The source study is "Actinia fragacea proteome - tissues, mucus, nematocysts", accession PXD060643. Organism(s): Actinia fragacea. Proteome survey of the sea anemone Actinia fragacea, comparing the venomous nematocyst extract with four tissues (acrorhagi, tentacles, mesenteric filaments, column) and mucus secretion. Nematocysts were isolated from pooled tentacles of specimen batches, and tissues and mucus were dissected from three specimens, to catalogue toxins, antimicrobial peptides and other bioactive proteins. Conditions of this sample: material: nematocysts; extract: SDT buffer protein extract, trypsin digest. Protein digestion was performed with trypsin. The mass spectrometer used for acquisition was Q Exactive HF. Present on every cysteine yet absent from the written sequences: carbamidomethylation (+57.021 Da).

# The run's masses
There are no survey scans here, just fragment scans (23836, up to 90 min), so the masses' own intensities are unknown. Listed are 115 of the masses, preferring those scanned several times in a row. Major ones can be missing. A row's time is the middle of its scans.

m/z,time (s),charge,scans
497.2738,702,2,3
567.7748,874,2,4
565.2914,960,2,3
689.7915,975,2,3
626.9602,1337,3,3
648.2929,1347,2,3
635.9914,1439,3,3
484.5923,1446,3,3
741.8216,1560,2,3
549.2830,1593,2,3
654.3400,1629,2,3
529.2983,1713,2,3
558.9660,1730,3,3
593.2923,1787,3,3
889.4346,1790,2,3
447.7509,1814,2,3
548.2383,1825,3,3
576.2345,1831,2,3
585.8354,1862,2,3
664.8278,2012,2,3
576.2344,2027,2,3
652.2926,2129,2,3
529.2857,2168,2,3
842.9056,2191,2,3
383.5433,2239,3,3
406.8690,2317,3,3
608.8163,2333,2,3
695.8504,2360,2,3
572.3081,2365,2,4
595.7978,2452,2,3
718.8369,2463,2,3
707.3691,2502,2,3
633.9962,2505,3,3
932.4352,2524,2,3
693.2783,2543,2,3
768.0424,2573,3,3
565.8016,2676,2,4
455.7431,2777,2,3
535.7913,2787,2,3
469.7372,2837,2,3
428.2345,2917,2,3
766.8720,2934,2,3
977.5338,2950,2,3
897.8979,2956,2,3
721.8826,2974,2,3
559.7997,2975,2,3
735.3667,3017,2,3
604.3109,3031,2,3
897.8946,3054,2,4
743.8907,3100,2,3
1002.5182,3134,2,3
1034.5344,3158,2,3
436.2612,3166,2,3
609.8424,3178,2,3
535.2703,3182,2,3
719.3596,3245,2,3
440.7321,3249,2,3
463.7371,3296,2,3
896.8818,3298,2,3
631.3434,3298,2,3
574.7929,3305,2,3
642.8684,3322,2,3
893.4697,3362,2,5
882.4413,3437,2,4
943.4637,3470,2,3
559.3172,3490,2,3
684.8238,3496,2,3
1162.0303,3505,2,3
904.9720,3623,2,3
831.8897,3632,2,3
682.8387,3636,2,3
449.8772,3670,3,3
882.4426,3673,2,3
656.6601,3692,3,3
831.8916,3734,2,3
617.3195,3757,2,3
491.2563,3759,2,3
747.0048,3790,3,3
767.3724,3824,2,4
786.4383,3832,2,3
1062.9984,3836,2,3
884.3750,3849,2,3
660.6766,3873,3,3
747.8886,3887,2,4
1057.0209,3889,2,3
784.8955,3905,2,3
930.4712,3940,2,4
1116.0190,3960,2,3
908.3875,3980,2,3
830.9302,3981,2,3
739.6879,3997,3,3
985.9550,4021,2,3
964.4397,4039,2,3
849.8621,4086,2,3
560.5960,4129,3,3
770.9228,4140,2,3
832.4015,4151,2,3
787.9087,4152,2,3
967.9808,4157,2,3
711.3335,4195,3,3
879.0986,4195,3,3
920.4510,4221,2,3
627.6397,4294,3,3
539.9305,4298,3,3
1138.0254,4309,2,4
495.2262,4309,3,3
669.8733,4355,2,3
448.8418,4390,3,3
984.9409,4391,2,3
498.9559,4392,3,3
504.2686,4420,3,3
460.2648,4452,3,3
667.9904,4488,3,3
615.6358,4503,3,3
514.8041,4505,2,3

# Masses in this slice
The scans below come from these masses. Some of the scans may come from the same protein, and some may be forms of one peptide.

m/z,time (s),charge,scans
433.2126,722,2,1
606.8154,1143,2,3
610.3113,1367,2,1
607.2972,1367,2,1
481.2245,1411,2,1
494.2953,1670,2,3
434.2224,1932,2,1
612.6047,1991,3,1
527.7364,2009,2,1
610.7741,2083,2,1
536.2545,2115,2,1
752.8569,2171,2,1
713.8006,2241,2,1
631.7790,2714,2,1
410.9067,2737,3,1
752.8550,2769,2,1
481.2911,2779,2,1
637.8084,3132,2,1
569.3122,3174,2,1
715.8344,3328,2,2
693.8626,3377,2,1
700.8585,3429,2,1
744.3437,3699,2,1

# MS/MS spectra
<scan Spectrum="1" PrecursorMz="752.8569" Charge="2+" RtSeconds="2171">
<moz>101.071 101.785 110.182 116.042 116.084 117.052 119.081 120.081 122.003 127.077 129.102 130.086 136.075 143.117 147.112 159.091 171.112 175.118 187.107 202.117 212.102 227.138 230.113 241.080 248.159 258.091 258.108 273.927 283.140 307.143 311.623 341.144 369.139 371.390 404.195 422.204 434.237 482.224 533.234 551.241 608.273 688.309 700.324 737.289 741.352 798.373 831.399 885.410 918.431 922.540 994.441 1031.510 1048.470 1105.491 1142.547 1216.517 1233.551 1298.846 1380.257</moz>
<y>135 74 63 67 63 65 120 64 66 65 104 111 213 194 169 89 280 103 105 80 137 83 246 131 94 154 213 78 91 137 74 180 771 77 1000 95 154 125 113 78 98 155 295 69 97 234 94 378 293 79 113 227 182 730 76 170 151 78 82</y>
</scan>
Peak annotations: 101.07 (immonium Q) | 129.10 (y1-18) | 130.09 (y1-17) | 136.08 (immonium Y) | 143.12 (a2) | 147.11 (y1) | 159.09 (immonium W) | 171.11 (b2) | 248.16 (y2) | 434.24 (y3) | 608.27 (y11-18^2) | 741.35 (y6) | 798.37 (y7) | 885.41 (y8) | 1048.47 (y9) | 1105.49 (y10) | 1216.52 (y11-17) | 1233.55 (y11)
Candidate peptides:
#1 VATQGYSGGSYWTK | almost certain

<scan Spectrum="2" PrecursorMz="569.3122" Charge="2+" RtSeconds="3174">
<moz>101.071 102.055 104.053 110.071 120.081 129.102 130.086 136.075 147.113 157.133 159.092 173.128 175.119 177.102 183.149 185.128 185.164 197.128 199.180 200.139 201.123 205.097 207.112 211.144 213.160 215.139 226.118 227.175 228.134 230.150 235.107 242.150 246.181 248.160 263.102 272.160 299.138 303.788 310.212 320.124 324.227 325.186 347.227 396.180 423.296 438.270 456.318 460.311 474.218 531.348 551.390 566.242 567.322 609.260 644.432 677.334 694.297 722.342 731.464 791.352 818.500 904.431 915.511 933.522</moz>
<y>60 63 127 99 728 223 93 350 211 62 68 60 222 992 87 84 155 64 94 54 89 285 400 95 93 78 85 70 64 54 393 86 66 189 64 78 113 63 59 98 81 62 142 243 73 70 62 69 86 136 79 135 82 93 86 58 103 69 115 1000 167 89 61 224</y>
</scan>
Peak annotations: 120.08 (immonium F) | 129.10 (y1-18) | 130.09 (y1-17) | 147.11 (y1) | 177.10 (a2) | 205.10 (b2) | 230.15 (y2-18) | 248.16 (y2) | 272.16 (internal SLA) | 320.12 (b3) | 347.23 (y3) | 460.31 (y4) | 531.35 (y5) | 644.43 (y6) | 731.46 (y7) | 818.50 (y8) | 915.51 (y9-18) | 933.52 (y9)
Candidate peptides:
#1 GFDSSLALVTK | almost certain
Likely interfering peptide: SFIPQMMER, 2+, precursor 569.77. Ions: 175.12 (y1) | 235.11 (b2) | 566.24 (y4) | 694.30 (y5) | 791.35 (y6) | 904.43 (y7)

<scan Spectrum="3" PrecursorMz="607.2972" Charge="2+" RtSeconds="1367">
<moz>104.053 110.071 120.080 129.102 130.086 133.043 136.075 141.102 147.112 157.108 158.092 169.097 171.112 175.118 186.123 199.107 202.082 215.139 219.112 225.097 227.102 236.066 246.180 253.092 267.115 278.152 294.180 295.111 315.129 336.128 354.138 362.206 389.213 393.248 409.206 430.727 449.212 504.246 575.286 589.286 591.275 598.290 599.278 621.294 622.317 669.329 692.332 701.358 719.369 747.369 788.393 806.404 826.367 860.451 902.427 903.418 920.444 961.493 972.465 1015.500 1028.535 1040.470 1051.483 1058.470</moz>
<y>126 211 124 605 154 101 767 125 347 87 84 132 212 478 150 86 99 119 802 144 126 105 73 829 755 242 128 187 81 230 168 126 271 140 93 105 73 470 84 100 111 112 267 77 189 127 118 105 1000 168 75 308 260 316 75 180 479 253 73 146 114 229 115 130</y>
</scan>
Peak annotations: 104.05 (immonium M) | 110.07 (immonium H) | 129.10 (y1-18) | 130.09 (y1-17) | 147.11 (y1) | 225.10 (a2) | 253.09 (b2) | 278.15 (y2) | 336.13 (b3-18) | 354.14 (b3) | 430.73 (y8^2) | 449.21 (b4-18) | 504.25 (y4) | 575.29 (y5) | 598.29 (p-18^2) | 621.29 (b6-18) | 692.33 (b7-18) | 747.37 (y7) | 860.45 (y8) | 961.49 (y9)
Candidate peptides:
#1 DHTITAAPEMK | almost certain
Likely interfering peptide: YMNSPPNTYK, 2+, precursor 607.78. Ions: 295.11 (b2) | 622.32 (y5) | 719.37 (y6) | 806.40 (y7) | 920.44 (y8) | 1051.48 (y9)

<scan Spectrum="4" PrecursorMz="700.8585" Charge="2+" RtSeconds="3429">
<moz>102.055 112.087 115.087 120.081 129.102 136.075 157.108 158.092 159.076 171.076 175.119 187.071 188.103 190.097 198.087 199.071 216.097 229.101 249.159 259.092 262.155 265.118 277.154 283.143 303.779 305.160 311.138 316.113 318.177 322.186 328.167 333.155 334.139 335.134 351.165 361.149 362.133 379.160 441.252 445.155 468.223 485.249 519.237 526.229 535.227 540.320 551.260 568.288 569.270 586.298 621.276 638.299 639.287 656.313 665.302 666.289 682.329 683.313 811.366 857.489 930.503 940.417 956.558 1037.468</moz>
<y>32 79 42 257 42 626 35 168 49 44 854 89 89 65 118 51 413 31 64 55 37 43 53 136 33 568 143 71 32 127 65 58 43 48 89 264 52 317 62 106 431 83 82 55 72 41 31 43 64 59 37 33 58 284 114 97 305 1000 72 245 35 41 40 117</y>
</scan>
Peak annotations: 102.06 (immonium E) | 129.10 (y1-18) | 159.08 (a2) | 187.07 (b2) | 316.11 (b3) | 318.18 (y3) | 445.16 (b4) | 857.49 (y8) | 956.56 (y9)
Candidate peptides:
#1 DAEEVPMVLVGNK | highly likely

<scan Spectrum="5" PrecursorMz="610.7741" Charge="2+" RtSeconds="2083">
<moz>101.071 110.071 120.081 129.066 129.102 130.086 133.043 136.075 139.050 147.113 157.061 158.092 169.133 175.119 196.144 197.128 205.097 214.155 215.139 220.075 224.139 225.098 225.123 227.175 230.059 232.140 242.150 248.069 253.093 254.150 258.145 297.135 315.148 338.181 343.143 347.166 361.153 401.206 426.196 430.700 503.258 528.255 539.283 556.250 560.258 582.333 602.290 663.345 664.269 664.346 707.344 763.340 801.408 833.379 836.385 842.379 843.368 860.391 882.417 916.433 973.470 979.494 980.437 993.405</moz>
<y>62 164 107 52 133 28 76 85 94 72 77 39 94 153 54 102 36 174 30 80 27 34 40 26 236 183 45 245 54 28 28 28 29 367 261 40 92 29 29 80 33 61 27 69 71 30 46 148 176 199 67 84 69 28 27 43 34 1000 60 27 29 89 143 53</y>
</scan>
Peak annotations: 133.04 (a1) | 158.09 (y1-17) | 169.13 (internal PV-28) | 175.12 (y1) | 197.13 (internal PV) | 220.08 (a2) | 230.06 (b2-18) | 232.14 (y2) | 248.07 (b2) | 254.15 (internal PVG) | 343.14 (b3-18) | 347.17 (y3) | 361.15 (b3) | 430.70 (y8^2) | 664.27 (y6) | 763.34 (y7) | 842.38 (y8-18) | 843.37 (y8-17) | 860.39 (y8) | 973.47 (y9)
Candidate peptides:
#1 CSIPVGMEDGR | almost certain
Likely interfering peptide: QIGSEGFNVDR, 2+, precursor 611.30. Ions: 242.15 (b2) | 503.26 (y4) | 707.34 (y6) | 833.38 (b8) | 836.39 (y7) | 980.44 (y9)

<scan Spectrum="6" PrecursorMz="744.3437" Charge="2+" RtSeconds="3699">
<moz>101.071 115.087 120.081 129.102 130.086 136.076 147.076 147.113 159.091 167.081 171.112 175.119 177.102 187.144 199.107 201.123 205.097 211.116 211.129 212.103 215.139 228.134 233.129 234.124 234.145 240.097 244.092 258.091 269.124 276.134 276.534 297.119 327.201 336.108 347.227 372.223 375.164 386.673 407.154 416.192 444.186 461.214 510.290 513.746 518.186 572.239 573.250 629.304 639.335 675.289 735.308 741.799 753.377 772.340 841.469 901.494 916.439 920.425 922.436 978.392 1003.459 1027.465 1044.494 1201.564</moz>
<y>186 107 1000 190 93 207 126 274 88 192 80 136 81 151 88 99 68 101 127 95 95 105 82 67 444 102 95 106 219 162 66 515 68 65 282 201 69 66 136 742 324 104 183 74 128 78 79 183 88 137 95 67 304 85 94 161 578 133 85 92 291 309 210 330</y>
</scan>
Peak annotations: 101.07 (immonium Q) | 120.08 (immonium F) | 129.10 (y1-18) | 130.09 (y1-17) | 136.08 (immonium Y) | 147.11 (y1) | 177.10 (internal GF-28) | 201.12 (internal LS) | 205.10 (internal GF) | 212.10 (a3) | 234.15 (y2) | 240.10 (b3) | 244.09 (internal NE) | 269.12 (a4) | 276.13 (internal FQ) | 297.12 (b4) | 347.23 (y3) | 407.15 (internal YNE) | 416.19 (a5) | 444.19 (b5) | 510.29 (y4) | 513.75 (y8-18^2) | 572.24 (b6) | 639.34 (y5) | 735.31 (b7) | 753.38 (y6) | 916.44 (y7) | 978.39 (b9) | 1027.47 (y8-17) | 1044.49 (y8)
Candidate peptides:
#1 [Gln->pyro-Glu]-QAGGFQYNEYLSK | almost certain

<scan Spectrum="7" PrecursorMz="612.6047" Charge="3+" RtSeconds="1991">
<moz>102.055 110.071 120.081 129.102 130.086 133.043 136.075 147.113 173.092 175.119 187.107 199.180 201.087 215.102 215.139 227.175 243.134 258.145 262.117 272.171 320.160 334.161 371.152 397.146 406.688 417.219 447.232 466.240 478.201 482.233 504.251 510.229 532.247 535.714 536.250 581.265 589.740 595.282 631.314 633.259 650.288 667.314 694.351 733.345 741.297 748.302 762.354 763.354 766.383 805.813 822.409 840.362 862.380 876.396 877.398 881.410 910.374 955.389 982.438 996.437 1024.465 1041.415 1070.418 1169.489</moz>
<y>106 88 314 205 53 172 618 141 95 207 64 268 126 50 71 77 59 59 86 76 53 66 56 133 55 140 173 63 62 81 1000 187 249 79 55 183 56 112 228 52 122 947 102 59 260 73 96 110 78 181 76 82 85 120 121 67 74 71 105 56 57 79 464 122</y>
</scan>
Peak annotations: 110.07 (immonium H) | 133.04 (immonium C(cam)) | 136.08 (immonium Y) | 175.12 (y1) | 187.11 (internal VD-28) | 215.10 (internal VD) | 320.16 (internal VYG) | 334.16 (y6^2) | 371.15 (b7^2) | 397.15 (b4) | 447.23 (y4) | 478.20 (b9^2) | 482.23 (a5) | 504.25 (y5) | 510.23 (b5) | 535.71 (b10^2) | 581.27 (b6) | 650.29 (y6-17) | 667.31 (y6) | 741.30 (b7) | 766.38 (y7) | 840.36 (b8) | 881.41 (y8) | 955.39 (b9) | 996.44 (y9) | 1070.42 (b10) | 1169.49 (b11)
Candidate peptides:
#1 SGDHIACVDDVYGGTNR | almost certain
Likely interfering peptide: EAFNMVDQNR, 2+, precursor 612.28. Ions: 201.09 (b2) | 417.22 (y3) | 532.25 (y4) | 631.31 (y5) | 762.35 (y6) | 876.40 (y7)

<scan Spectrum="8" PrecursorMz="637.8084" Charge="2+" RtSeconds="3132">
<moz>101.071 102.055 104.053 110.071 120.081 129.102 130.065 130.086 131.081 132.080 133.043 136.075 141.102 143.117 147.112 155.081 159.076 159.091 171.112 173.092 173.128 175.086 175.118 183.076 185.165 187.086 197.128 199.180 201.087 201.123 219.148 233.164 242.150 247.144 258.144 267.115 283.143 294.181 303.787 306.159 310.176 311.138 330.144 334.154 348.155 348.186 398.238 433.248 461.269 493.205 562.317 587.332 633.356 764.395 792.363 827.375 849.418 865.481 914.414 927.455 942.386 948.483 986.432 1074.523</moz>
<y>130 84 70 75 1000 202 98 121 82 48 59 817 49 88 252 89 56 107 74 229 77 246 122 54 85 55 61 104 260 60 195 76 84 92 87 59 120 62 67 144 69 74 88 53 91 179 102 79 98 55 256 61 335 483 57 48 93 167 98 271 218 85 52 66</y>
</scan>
Peak annotations: 102.06 (a1) | 104.05 (immonium M) | 120.08 (immonium F) | 129.10 (y1-18) | 130.09 (y1-17) | 136.08 (immonium Y) | 143.12 (internal LG-28) | 147.11 (y1) | 171.11 (internal LG) | 173.09 (a2) | 183.08 (b2-18) | 201.09 (b2) | 283.14 (internal FY-28) | 311.14 (internal FY) | 330.14 (b3-18) | 348.16 (b3) | 348.19 (y4) | 461.27 (y5) | 493.21 (b4-18) | 562.32 (y6) | 633.36 (y7) | 764.40 (y8) | 927.46 (y9) | 1074.52 (y10)
Candidate peptides:
#1 EAFYMATLGGSK | almost certain

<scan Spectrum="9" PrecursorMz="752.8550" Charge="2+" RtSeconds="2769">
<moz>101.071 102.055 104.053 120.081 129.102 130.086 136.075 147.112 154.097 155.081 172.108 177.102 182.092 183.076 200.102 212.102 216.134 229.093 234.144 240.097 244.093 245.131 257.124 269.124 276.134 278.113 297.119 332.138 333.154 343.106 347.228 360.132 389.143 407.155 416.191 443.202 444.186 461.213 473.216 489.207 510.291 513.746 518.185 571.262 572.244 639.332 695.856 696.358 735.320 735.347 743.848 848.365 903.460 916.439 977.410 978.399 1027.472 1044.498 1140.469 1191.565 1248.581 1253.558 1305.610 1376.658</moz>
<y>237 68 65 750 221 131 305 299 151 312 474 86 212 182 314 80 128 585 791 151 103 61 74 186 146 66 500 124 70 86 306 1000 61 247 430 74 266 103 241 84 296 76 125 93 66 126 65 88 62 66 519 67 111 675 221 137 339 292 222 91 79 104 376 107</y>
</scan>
Against scan 6, this peptide measures about 17.02 Da heavier. Shared peaks include scan 6's y1, y2, y3, y4, y5, y7 and y8. Moved by the same mass: that scan's b3 to 257.12, b5 to 461.21.
Peak annotations: 101.07 (a1) | 102.06 (immonium E) | 120.08 (immonium F) | 129.10 (y1-18) | 130.09 (y1-17) | 136.08 (immonium Y) | 147.11 (y1) | 172.11 (a2) | 182.09 (b2-18) | 183.08 (b2-17) | 200.10 (b2) | 216.13 (y2-18) | 234.14 (y2) | 240.10 (b3-17) | 244.09 (internal NE) | 257.12 (b3) | 276.13 (internal FQ) | 278.11 (internal YN) | 297.12 (b4-17) | 333.15 (internal GFQ) | 347.23 (y3) | 389.14 (internal YNE-18) | 407.16 (internal YNE) | 443.20 (b5-18) | 444.19 (b5-17) | 461.21 (b5) | 510.29 (y4) | 513.75 (y8-18^2) | 571.26 (b6-18) | 572.24 (b6-17) | 639.33 (y5) | 743.85 (p-18^2) | 848.37 (b8-18) | 916.44 (y7) | 977.41 (b9-18) | 978.40 (b9-17) | 1027.47 (y8-17) | 1044.50 (y8) | 1140.47 (b10-18) | 1191.57 (y9) | 1248.58 (y10) | 1253.56 (b11-18) | 1305.61 (y11)
Candidate peptides:
#1 QAGGFQYNEYLSK | almost certain

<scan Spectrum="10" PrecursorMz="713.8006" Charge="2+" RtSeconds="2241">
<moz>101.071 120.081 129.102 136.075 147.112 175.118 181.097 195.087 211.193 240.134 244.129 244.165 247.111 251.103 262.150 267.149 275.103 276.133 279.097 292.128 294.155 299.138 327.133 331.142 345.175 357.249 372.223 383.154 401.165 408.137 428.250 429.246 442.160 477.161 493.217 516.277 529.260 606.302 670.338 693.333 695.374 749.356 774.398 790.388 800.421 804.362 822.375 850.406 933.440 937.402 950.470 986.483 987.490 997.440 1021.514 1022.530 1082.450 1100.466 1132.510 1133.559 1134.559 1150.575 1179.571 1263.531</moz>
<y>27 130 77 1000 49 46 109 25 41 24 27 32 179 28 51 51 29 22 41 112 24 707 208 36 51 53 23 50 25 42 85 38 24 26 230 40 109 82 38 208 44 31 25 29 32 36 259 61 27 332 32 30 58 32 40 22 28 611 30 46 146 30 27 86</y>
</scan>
Peak annotations: 136.08 (immonium Y) | 175.12 (y1) | 251.10 (internal YD-28) | 279.10 (internal YD) | 299.14 (a2) | 327.13 (b2) | 408.14 (internal YDE) | 442.16 (internal YYD) | 493.22 (y4) | 606.30 (y5) | 693.33 (y6) | 804.36 (y7-18) | 822.38 (y7) | 937.40 (y8) | 1082.45 (y9-18) | 1100.47 (y9) | 1263.53 (y10)
Candidate peptides:
#1 YYYDESIGTCR | almost certain

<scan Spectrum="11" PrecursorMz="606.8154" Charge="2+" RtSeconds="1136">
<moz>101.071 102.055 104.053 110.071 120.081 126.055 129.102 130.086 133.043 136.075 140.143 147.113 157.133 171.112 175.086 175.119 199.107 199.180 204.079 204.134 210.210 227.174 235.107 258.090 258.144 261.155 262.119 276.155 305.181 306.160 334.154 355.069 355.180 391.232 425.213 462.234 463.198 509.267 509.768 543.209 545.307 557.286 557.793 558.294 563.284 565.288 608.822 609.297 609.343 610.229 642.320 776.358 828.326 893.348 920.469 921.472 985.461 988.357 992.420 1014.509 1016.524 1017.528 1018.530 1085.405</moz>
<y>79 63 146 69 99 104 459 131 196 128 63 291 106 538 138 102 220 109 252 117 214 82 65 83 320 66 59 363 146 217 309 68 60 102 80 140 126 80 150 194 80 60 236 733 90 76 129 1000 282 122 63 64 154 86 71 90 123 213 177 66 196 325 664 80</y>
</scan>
Peak annotations: nothing assigned
Candidate peptides: no reliable match

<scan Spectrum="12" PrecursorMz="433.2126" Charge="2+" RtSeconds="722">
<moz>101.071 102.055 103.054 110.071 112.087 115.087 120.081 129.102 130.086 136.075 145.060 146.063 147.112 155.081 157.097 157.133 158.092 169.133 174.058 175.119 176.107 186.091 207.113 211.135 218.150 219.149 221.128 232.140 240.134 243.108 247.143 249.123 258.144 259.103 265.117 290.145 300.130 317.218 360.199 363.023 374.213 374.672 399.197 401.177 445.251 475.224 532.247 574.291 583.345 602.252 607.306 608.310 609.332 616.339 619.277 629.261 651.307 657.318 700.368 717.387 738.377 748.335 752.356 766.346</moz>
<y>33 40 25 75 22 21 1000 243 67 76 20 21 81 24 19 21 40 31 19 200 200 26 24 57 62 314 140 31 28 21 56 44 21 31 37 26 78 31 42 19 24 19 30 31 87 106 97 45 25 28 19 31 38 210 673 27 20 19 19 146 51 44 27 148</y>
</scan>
Peak annotations: 112.09 (immonium R-17) | 120.08 (immonium F) | 145.06 (internal SG) | 158.09 (y1-17) | 175.12 (y1) | 219.15 (a2) | 243.11 (internal GNA) | 247.14 (b2) | 259.10 (internal SGN) | 290.15 (y2) | 374.67 (y7-18^2) | 475.22 (y4) | 532.25 (y5) | 602.25 (y6-17) | 619.28 (y6) | 748.34 (y7-18) | 766.35 (y7)
Candidate peptides:
#1 VFSGNADR | almost certain

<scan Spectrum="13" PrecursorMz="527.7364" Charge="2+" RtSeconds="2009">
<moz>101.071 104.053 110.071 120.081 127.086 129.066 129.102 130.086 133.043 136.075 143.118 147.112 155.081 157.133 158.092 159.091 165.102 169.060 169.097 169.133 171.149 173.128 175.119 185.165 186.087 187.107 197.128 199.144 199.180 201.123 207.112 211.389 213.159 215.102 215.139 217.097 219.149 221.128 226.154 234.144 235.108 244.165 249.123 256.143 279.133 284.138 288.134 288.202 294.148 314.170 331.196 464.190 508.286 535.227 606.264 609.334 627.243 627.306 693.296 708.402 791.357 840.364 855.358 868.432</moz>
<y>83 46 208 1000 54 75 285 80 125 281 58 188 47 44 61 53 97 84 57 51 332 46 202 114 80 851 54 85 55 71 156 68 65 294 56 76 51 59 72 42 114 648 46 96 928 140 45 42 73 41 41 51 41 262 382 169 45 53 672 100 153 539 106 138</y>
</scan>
Peak annotations: 120.08 (immonium F) | 133.04 (immonium C(cam)) | 158.09 (y1-17) | 175.12 (y1) | 187.11 (a2) | 207.11 (internal FS-28) | 215.10 (b2) | 217.10 (internal FS-18) | 235.11 (internal FS) | 464.19 (y3) | 535.23 (y4) | 606.26 (y5) | 693.30 (y6) | 840.36 (y7)
Candidate peptides:
#1 DVFSAACER | almost certain

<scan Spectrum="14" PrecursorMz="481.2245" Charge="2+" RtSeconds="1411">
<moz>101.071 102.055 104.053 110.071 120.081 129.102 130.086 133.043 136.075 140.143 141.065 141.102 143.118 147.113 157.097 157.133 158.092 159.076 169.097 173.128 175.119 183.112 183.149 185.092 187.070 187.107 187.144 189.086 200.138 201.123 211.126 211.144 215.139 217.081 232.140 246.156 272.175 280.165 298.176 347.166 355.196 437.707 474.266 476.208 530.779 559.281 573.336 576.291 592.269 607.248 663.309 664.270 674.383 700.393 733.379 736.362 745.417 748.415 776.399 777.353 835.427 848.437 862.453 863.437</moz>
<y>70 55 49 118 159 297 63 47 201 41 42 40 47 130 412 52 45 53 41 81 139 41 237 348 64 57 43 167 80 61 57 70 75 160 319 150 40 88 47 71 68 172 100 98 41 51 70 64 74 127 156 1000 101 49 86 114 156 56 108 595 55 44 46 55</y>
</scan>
Peak annotations: 102.06 (immonium E) | 104.05 (immonium M) | 157.10 (a2) | 158.09 (y1-17) | 175.12 (y1) | 183.15 (internal PL-28) | 185.09 (b2) | 211.14 (internal PL) | 232.14 (y2) | 280.17 (b3-18) | 298.18 (b3) | 347.17 (y3) | 355.20 (b4) | 437.71 (y8^2) | 476.21 (y4) | 607.25 (y5) | 664.27 (y6) | 777.35 (y7)
Candidate peptides:
#1 SPLGMEDGR | almost certain

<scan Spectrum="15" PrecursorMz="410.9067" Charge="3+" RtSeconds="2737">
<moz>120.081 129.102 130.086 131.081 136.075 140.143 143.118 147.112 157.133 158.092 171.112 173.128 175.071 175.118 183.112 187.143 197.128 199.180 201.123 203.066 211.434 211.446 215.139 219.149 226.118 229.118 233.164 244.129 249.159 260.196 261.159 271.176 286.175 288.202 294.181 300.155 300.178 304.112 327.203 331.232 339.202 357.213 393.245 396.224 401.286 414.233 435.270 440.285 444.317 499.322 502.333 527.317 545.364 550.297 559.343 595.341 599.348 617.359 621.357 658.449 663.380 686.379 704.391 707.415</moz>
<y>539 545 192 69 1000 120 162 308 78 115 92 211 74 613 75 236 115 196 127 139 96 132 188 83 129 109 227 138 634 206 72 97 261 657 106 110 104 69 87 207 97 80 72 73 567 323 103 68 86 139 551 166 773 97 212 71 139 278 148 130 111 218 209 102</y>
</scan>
Peak annotations: 158.09 (y1-17) | 175.12 (y1) | 226.12 (b2-18) | 244.13 (b2) | 271.18 (y2-17) | 288.20 (y2) | 300.18 (y5-18^2) | 304.11 (internal SDT) | 339.20 (b3-18) | 357.21 (b3) | 396.22 (b4-18) | 401.29 (y3) | 414.23 (b4) | 499.32 (a5) | 502.33 (y4) | 527.32 (b5) | 599.35 (y5-18) | 617.36 (y5) | 686.38 (y6-18) | 704.39 (y6)
Candidate peptides:
#1 DKLGISDTLIR | almost certain
Likely interfering peptide: YITLALK, 2+, precursor 411.26. Ions: 147.11 (y1) | 260.20 (y2) | 331.23 (y3) | 444.32 (y4) | 545.36 (y5) | 658.45 (y6)

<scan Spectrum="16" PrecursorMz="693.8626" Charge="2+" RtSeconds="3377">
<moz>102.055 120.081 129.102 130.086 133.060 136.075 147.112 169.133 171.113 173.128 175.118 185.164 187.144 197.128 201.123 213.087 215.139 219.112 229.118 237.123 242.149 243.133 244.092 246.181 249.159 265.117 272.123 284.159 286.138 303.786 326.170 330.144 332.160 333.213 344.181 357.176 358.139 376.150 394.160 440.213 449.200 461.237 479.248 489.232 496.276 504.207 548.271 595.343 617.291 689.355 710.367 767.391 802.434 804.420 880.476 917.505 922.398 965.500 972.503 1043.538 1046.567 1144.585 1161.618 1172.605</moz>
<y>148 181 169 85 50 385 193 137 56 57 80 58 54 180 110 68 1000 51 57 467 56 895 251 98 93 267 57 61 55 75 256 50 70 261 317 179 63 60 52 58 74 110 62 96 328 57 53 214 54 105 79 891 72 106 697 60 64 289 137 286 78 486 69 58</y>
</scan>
Peak annotations: 102.06 (immonium E) | 129.10 (y1-18) | 130.09 (y1-17) | 136.08 (immonium Y) | 147.11 (y1) | 171.11 (internal LG) | 215.14 (a2) | 237.12 (internal TY-28) | 243.13 (b2) | 246.18 (y2) | 265.12 (internal TY) | 272.12 (internal GDV) | 286.14 (internal LGD) | 326.17 (b3-18) | 333.21 (y3) | 344.18 (b3) | 376.15 (internal ETY-18) | 394.16 (internal ETY) | 449.20 (internal YLGD) | 479.25 (y4-17) | 489.23 (b4-18) | 496.28 (y4) | 595.34 (y5) | 710.37 (y6) | 767.39 (y7) | 880.48 (y8) | 1043.54 (y9) | 1144.59 (y10)
Candidate peptides:
#1 LETYLGDVYSVK | almost certain

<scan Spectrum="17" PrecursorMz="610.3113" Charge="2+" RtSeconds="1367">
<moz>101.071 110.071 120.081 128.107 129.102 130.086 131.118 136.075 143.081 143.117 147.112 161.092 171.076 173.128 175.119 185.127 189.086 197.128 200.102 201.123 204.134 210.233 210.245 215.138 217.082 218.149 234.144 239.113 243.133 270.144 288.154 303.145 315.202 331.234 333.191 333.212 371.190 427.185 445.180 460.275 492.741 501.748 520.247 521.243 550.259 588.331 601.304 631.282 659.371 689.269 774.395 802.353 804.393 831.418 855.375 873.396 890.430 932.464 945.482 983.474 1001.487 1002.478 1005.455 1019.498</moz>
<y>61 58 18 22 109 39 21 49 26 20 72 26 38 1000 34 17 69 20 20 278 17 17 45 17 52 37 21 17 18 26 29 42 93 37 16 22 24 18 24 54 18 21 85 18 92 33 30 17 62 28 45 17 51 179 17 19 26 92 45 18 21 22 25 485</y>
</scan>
Peak annotations: 101.07 (immonium Q) | 129.10 (y1-18) | 130.09 (y1-17) | 147.11 (y1) | 161.09 (internal ST-28) | 171.08 (internal ST-18) | 173.13 (a2) | 185.13 (internal LA) | 189.09 (internal ST) | 200.10 (internal AQ) | 201.12 (b2) | 215.14 (internal EL-28) | 218.15 (y2) | 243.13 (internal EL) | 270.14 (b3-18) | 288.15 (b3) | 331.23 (y3) | 371.19 (b4-18) | 460.28 (y4) | 588.33 (y5) | 601.30 (p-18^2) | 659.37 (y6) | 774.40 (y7) | 831.42 (y8) | 932.46 (y9) | 1001.49 (y10-18) | 1002.48 (b10) | 1019.50 (y10)
Candidate peptides:
#1 TVSTGDAQELAK | almost certain

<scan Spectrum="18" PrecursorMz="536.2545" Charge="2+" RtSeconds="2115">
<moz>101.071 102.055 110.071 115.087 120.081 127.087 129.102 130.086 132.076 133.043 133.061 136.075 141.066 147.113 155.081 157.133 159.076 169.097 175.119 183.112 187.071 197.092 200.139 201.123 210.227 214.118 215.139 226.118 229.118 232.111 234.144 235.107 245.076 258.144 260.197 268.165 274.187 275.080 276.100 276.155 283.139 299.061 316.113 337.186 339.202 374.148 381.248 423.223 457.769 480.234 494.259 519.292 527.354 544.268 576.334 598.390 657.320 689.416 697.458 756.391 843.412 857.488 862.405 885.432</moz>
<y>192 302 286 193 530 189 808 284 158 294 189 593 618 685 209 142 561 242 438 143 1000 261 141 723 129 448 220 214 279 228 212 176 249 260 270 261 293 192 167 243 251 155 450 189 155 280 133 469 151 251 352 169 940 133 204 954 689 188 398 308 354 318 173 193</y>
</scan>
Peak annotations: 102.06 (immonium E) | 120.08 (immonium F) | 129.10 (y1-18) | 130.09 (y1-17) | 136.08 (immonium Y) | 147.11 (y1) | 159.08 (a2) | 187.07 (b2) | 258.14 (y2-18) | 276.16 (y2) | 316.11 (b3) | 423.22 (y3) | 494.26 (y4) | 657.32 (y5) | 756.39 (y6) | 885.43 (y7)
Candidate peptides:
#1 ADEVYAFEK | almost certain
Likely interfering peptide: VNCVAPGIIK, 2+, precursor 535.81. Ions: 214.12 (b2) | 260.20 (y2) | 374.15 (b3) | 527.35 (y5) | 598.39 (y6) | 697.46 (y7) | 857.49 (y8)

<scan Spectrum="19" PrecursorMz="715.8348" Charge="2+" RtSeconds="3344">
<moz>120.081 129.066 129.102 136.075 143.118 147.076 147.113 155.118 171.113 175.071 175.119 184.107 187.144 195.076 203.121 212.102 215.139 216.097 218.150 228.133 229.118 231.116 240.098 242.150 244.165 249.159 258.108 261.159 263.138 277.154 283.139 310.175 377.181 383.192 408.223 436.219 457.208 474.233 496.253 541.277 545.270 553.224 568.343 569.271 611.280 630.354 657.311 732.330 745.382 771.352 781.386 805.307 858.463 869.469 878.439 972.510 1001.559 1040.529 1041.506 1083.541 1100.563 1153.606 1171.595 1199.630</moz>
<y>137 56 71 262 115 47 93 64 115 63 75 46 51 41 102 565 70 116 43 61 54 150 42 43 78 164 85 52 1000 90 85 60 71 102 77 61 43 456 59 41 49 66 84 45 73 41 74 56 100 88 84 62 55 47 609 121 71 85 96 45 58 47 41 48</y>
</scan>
Peak annotations: nothing assigned
Candidate peptides: no peptide assigned

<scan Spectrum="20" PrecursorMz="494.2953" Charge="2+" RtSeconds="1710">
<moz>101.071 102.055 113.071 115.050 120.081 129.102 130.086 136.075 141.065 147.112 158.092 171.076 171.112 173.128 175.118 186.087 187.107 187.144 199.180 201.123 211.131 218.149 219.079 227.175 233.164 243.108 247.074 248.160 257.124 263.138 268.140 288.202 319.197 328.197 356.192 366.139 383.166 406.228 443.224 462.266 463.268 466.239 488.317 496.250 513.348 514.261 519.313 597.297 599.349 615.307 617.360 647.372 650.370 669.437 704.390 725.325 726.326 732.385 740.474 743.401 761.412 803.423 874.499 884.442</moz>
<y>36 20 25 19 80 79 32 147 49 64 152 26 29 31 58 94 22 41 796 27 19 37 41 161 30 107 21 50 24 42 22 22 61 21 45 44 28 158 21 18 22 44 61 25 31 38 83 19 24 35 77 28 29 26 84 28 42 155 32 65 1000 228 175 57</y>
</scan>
Relative to scan 15, this peptide measures about 243.12 Da lighter. The peaks in common include scan 15's y1, y2, y5 and y6. Shifted by that mass: scan 15's b4 to 171.11 (b2 here).
Peak annotations: 158.09 (y1-17) | 171.11 (b2) | 175.12 (y1) | 288.20 (y2) | 599.35 (y5-18) | 617.36 (y5) | 704.39 (y6) | 874.50 (y8)
Candidate peptides:
#1 LGISDTLIR | highly likely

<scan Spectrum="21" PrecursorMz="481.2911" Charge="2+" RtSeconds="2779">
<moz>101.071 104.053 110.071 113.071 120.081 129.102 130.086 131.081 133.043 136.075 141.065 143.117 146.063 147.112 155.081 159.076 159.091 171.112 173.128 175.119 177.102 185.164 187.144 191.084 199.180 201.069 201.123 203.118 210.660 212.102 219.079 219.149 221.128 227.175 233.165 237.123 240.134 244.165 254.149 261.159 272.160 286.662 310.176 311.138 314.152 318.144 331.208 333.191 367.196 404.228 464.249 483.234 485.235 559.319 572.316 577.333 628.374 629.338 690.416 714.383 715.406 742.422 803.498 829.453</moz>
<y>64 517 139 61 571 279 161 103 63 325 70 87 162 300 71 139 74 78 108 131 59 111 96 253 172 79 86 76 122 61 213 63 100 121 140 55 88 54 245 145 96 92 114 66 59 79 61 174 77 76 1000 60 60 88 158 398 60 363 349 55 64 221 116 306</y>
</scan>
Peak annotations: 129.10 (y1-18) | 130.09 (y1-17) | 131.08 (a2) | 136.08 (immonium Y) | 141.07 (b2-18) | 147.11 (y1) | 159.08 (b2) | 244.17 (a3) | 254.15 (b3-18) | 272.16 (b3) | 310.18 (y2) | 318.14 (internal PGY) | 367.20 (y3) | 464.25 (y4) | 577.33 (y5) | 690.42 (y6) | 803.50 (y7)
Candidate peptides:
#1 GTILLPGYK | almost certain

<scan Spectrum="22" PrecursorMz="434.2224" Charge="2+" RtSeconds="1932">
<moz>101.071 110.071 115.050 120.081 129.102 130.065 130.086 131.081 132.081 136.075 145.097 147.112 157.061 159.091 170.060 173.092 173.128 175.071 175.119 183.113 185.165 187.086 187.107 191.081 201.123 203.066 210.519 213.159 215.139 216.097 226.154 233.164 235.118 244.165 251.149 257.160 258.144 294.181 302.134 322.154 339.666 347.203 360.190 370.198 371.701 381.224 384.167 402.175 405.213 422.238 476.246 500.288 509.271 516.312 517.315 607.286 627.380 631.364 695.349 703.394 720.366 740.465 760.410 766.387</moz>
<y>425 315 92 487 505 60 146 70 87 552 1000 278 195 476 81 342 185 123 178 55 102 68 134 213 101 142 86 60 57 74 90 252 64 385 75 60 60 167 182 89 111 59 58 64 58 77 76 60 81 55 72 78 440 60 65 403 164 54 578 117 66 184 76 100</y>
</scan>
Peak annotations: 101.07 (immonium Q) | 120.08 (immonium F) | 129.10 (y1-18) | 130.09 (y1-17) | 145.10 (a2) | 147.11 (y1) | 159.09 (immonium W) | 173.09 (b2) | 294.18 (y2) | 339.67 (y5-17^2) | 384.17 (internal WSQ-18) | 402.18 (internal WSQ) | 405.21 (y3-17) | 422.24 (y3) | 509.27 (y4) | 695.35 (y5) | 766.39 (y6)
Candidate peptides:
#1 TAWSQFK | almost certain
Likely interfering peptide: SDVLDNQTVEHLHPK, 4+, precursor 433.72. Ions: 203.07 (b2) | 244.17 (y2) | 302.13 (b3) | 381.22 (y3) | 631.36 (y5) | 760.41 (y6)

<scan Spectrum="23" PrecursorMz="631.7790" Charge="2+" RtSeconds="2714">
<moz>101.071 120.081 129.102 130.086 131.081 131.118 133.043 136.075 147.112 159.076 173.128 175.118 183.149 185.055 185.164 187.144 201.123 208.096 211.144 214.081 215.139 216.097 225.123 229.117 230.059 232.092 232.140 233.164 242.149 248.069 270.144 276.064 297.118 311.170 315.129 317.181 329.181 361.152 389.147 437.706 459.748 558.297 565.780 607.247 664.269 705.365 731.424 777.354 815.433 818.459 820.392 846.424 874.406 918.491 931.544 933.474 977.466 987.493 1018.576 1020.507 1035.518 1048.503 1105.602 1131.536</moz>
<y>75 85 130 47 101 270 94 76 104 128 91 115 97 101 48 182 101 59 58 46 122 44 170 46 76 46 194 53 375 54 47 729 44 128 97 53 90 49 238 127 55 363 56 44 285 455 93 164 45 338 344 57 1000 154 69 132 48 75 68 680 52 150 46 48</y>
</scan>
Peak annotations: 133.04 (a1) | 175.12 (y1) | 232.14 (y2) | 248.07 (a2) | 276.06 (b2) | 361.15 (a3) | 389.15 (b3) | 437.71 (y8^2) | 607.25 (y5) | 664.27 (y6) | 777.35 (y7) | 874.41 (y8) | 987.49 (y9)
Candidate peptides:
#1 CDLPLGMEDGR | almost certain

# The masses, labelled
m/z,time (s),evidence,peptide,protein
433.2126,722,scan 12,VFSGNADR,Uncharacterized protein LOC116289133 (A0A6P8H652)
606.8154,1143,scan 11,unassigned,-
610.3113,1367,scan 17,TVSTGDAQELAK,small monomeric GTPase (A0A6P8GX05)
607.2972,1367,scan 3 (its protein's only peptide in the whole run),DHTITAAPEMK,Uncharacterized protein LOC116304415 (A0A6P8IV47) (rests on one peptide)
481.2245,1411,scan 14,SPLGMEDGR,Uncharacterized protein LOC116289133 (A0A6P8H652)
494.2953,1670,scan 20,LGISDTLIR,cystathionine gamma-lyase (A0A6P8HG42)
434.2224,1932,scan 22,TAWSQFK,Endothelin-converting enzyme homolog isoform X1 (A0A6P8IYD3)
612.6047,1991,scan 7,SGDHIACVDDVYGGTNR,cystathionine gamma-lyase (A0A6P8HG42)
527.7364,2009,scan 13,DVFSAACER,Proteasome subunit beta (A0A6P8H9Q8)
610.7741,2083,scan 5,CSIPVGMEDGR,Uncharacterized protein LOC116289133 (A0A6P8H652)
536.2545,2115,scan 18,ADEVYAFEK,Endothelin-converting enzyme homolog isoform X1 (A0A6P8IYD3)
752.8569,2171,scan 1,VATQGYSGGSYWTK,Uncharacterized protein LOC116289133 (A0A6P8H652)
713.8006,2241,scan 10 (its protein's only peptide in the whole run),YYYDESIGTCR,PI-actitoxin-Aeq3a-like (A0A6P8HBL9) (rests on one peptide)
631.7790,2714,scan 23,CDLPLGMEDGR,Uncharacterized protein LOC116289133 (A0A6P8H652)
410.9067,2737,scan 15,DKLGISDTLIR,cystathionine gamma-lyase (A0A6P8HG42)
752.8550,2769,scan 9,QAGGFQYNEYLSK,Surfeit locus protein 4 homolog (A0A6P8HYG9)
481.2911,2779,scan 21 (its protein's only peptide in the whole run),GTILLPGYK,Amyloid beta A4 precursor protein-binding family B member 1-interacting protein-like isoform X1 (A0A6P8I998) (rests on one peptide)
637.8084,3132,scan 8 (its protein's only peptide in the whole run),EAFYMATLGGSK,Guanine deaminase (A0A6P8IKI4) (rests on one peptide)
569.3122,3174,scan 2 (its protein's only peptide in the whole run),GFDSSLALVTK,Esterase OVCA2-like (A0A6P8H8F6) (rests on one peptide)
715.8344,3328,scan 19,unassigned,-
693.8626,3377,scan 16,LETYLGDVYSVK,legumain (A0A6P8ICH8)
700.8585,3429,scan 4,DAEEVPMVLVGNK,small monomeric GTPase (A0A6P8GX05)
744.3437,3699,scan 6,[Gln->pyro-Glu]-QAGGFQYNEYLSK,Surfeit locus protein 4 homolog (A0A6P8HYG9)

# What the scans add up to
- Scans 1, 5, 12, 14 and 23: 5 peptides of Uncharacterized protein LOC116289133 (LOC116289133, A0A6P8H652, Actinia tenebrosa). These scans cover residues 56-66, 274-287, 511-521, 620-627 and 672-680 of its 821 residues.
- Scans 4 and 17: 2 peptides of small monomeric GTPase (LOC116286412, A0A6P8GX05, Actinia tenebrosa). These scans cover residues 105-117 and 124-135 of its 185 residues.
- Scans 7, 15 and 20: 3 peptides of cystathionine gamma-lyase (LOC116290948, A0A6P8HG42, Actinia tenebrosa). These scans cover residues 100-116 and 363-373 of its 400 residues.
- Scans 18 and 22: 2 peptides of Endothelin-converting enzyme homolog isoform X1 (LOC116305239, A0A6P8IYD3, Actinia tenebrosa). These scans cover residues 153-159 and 318-326 of its 788 residues.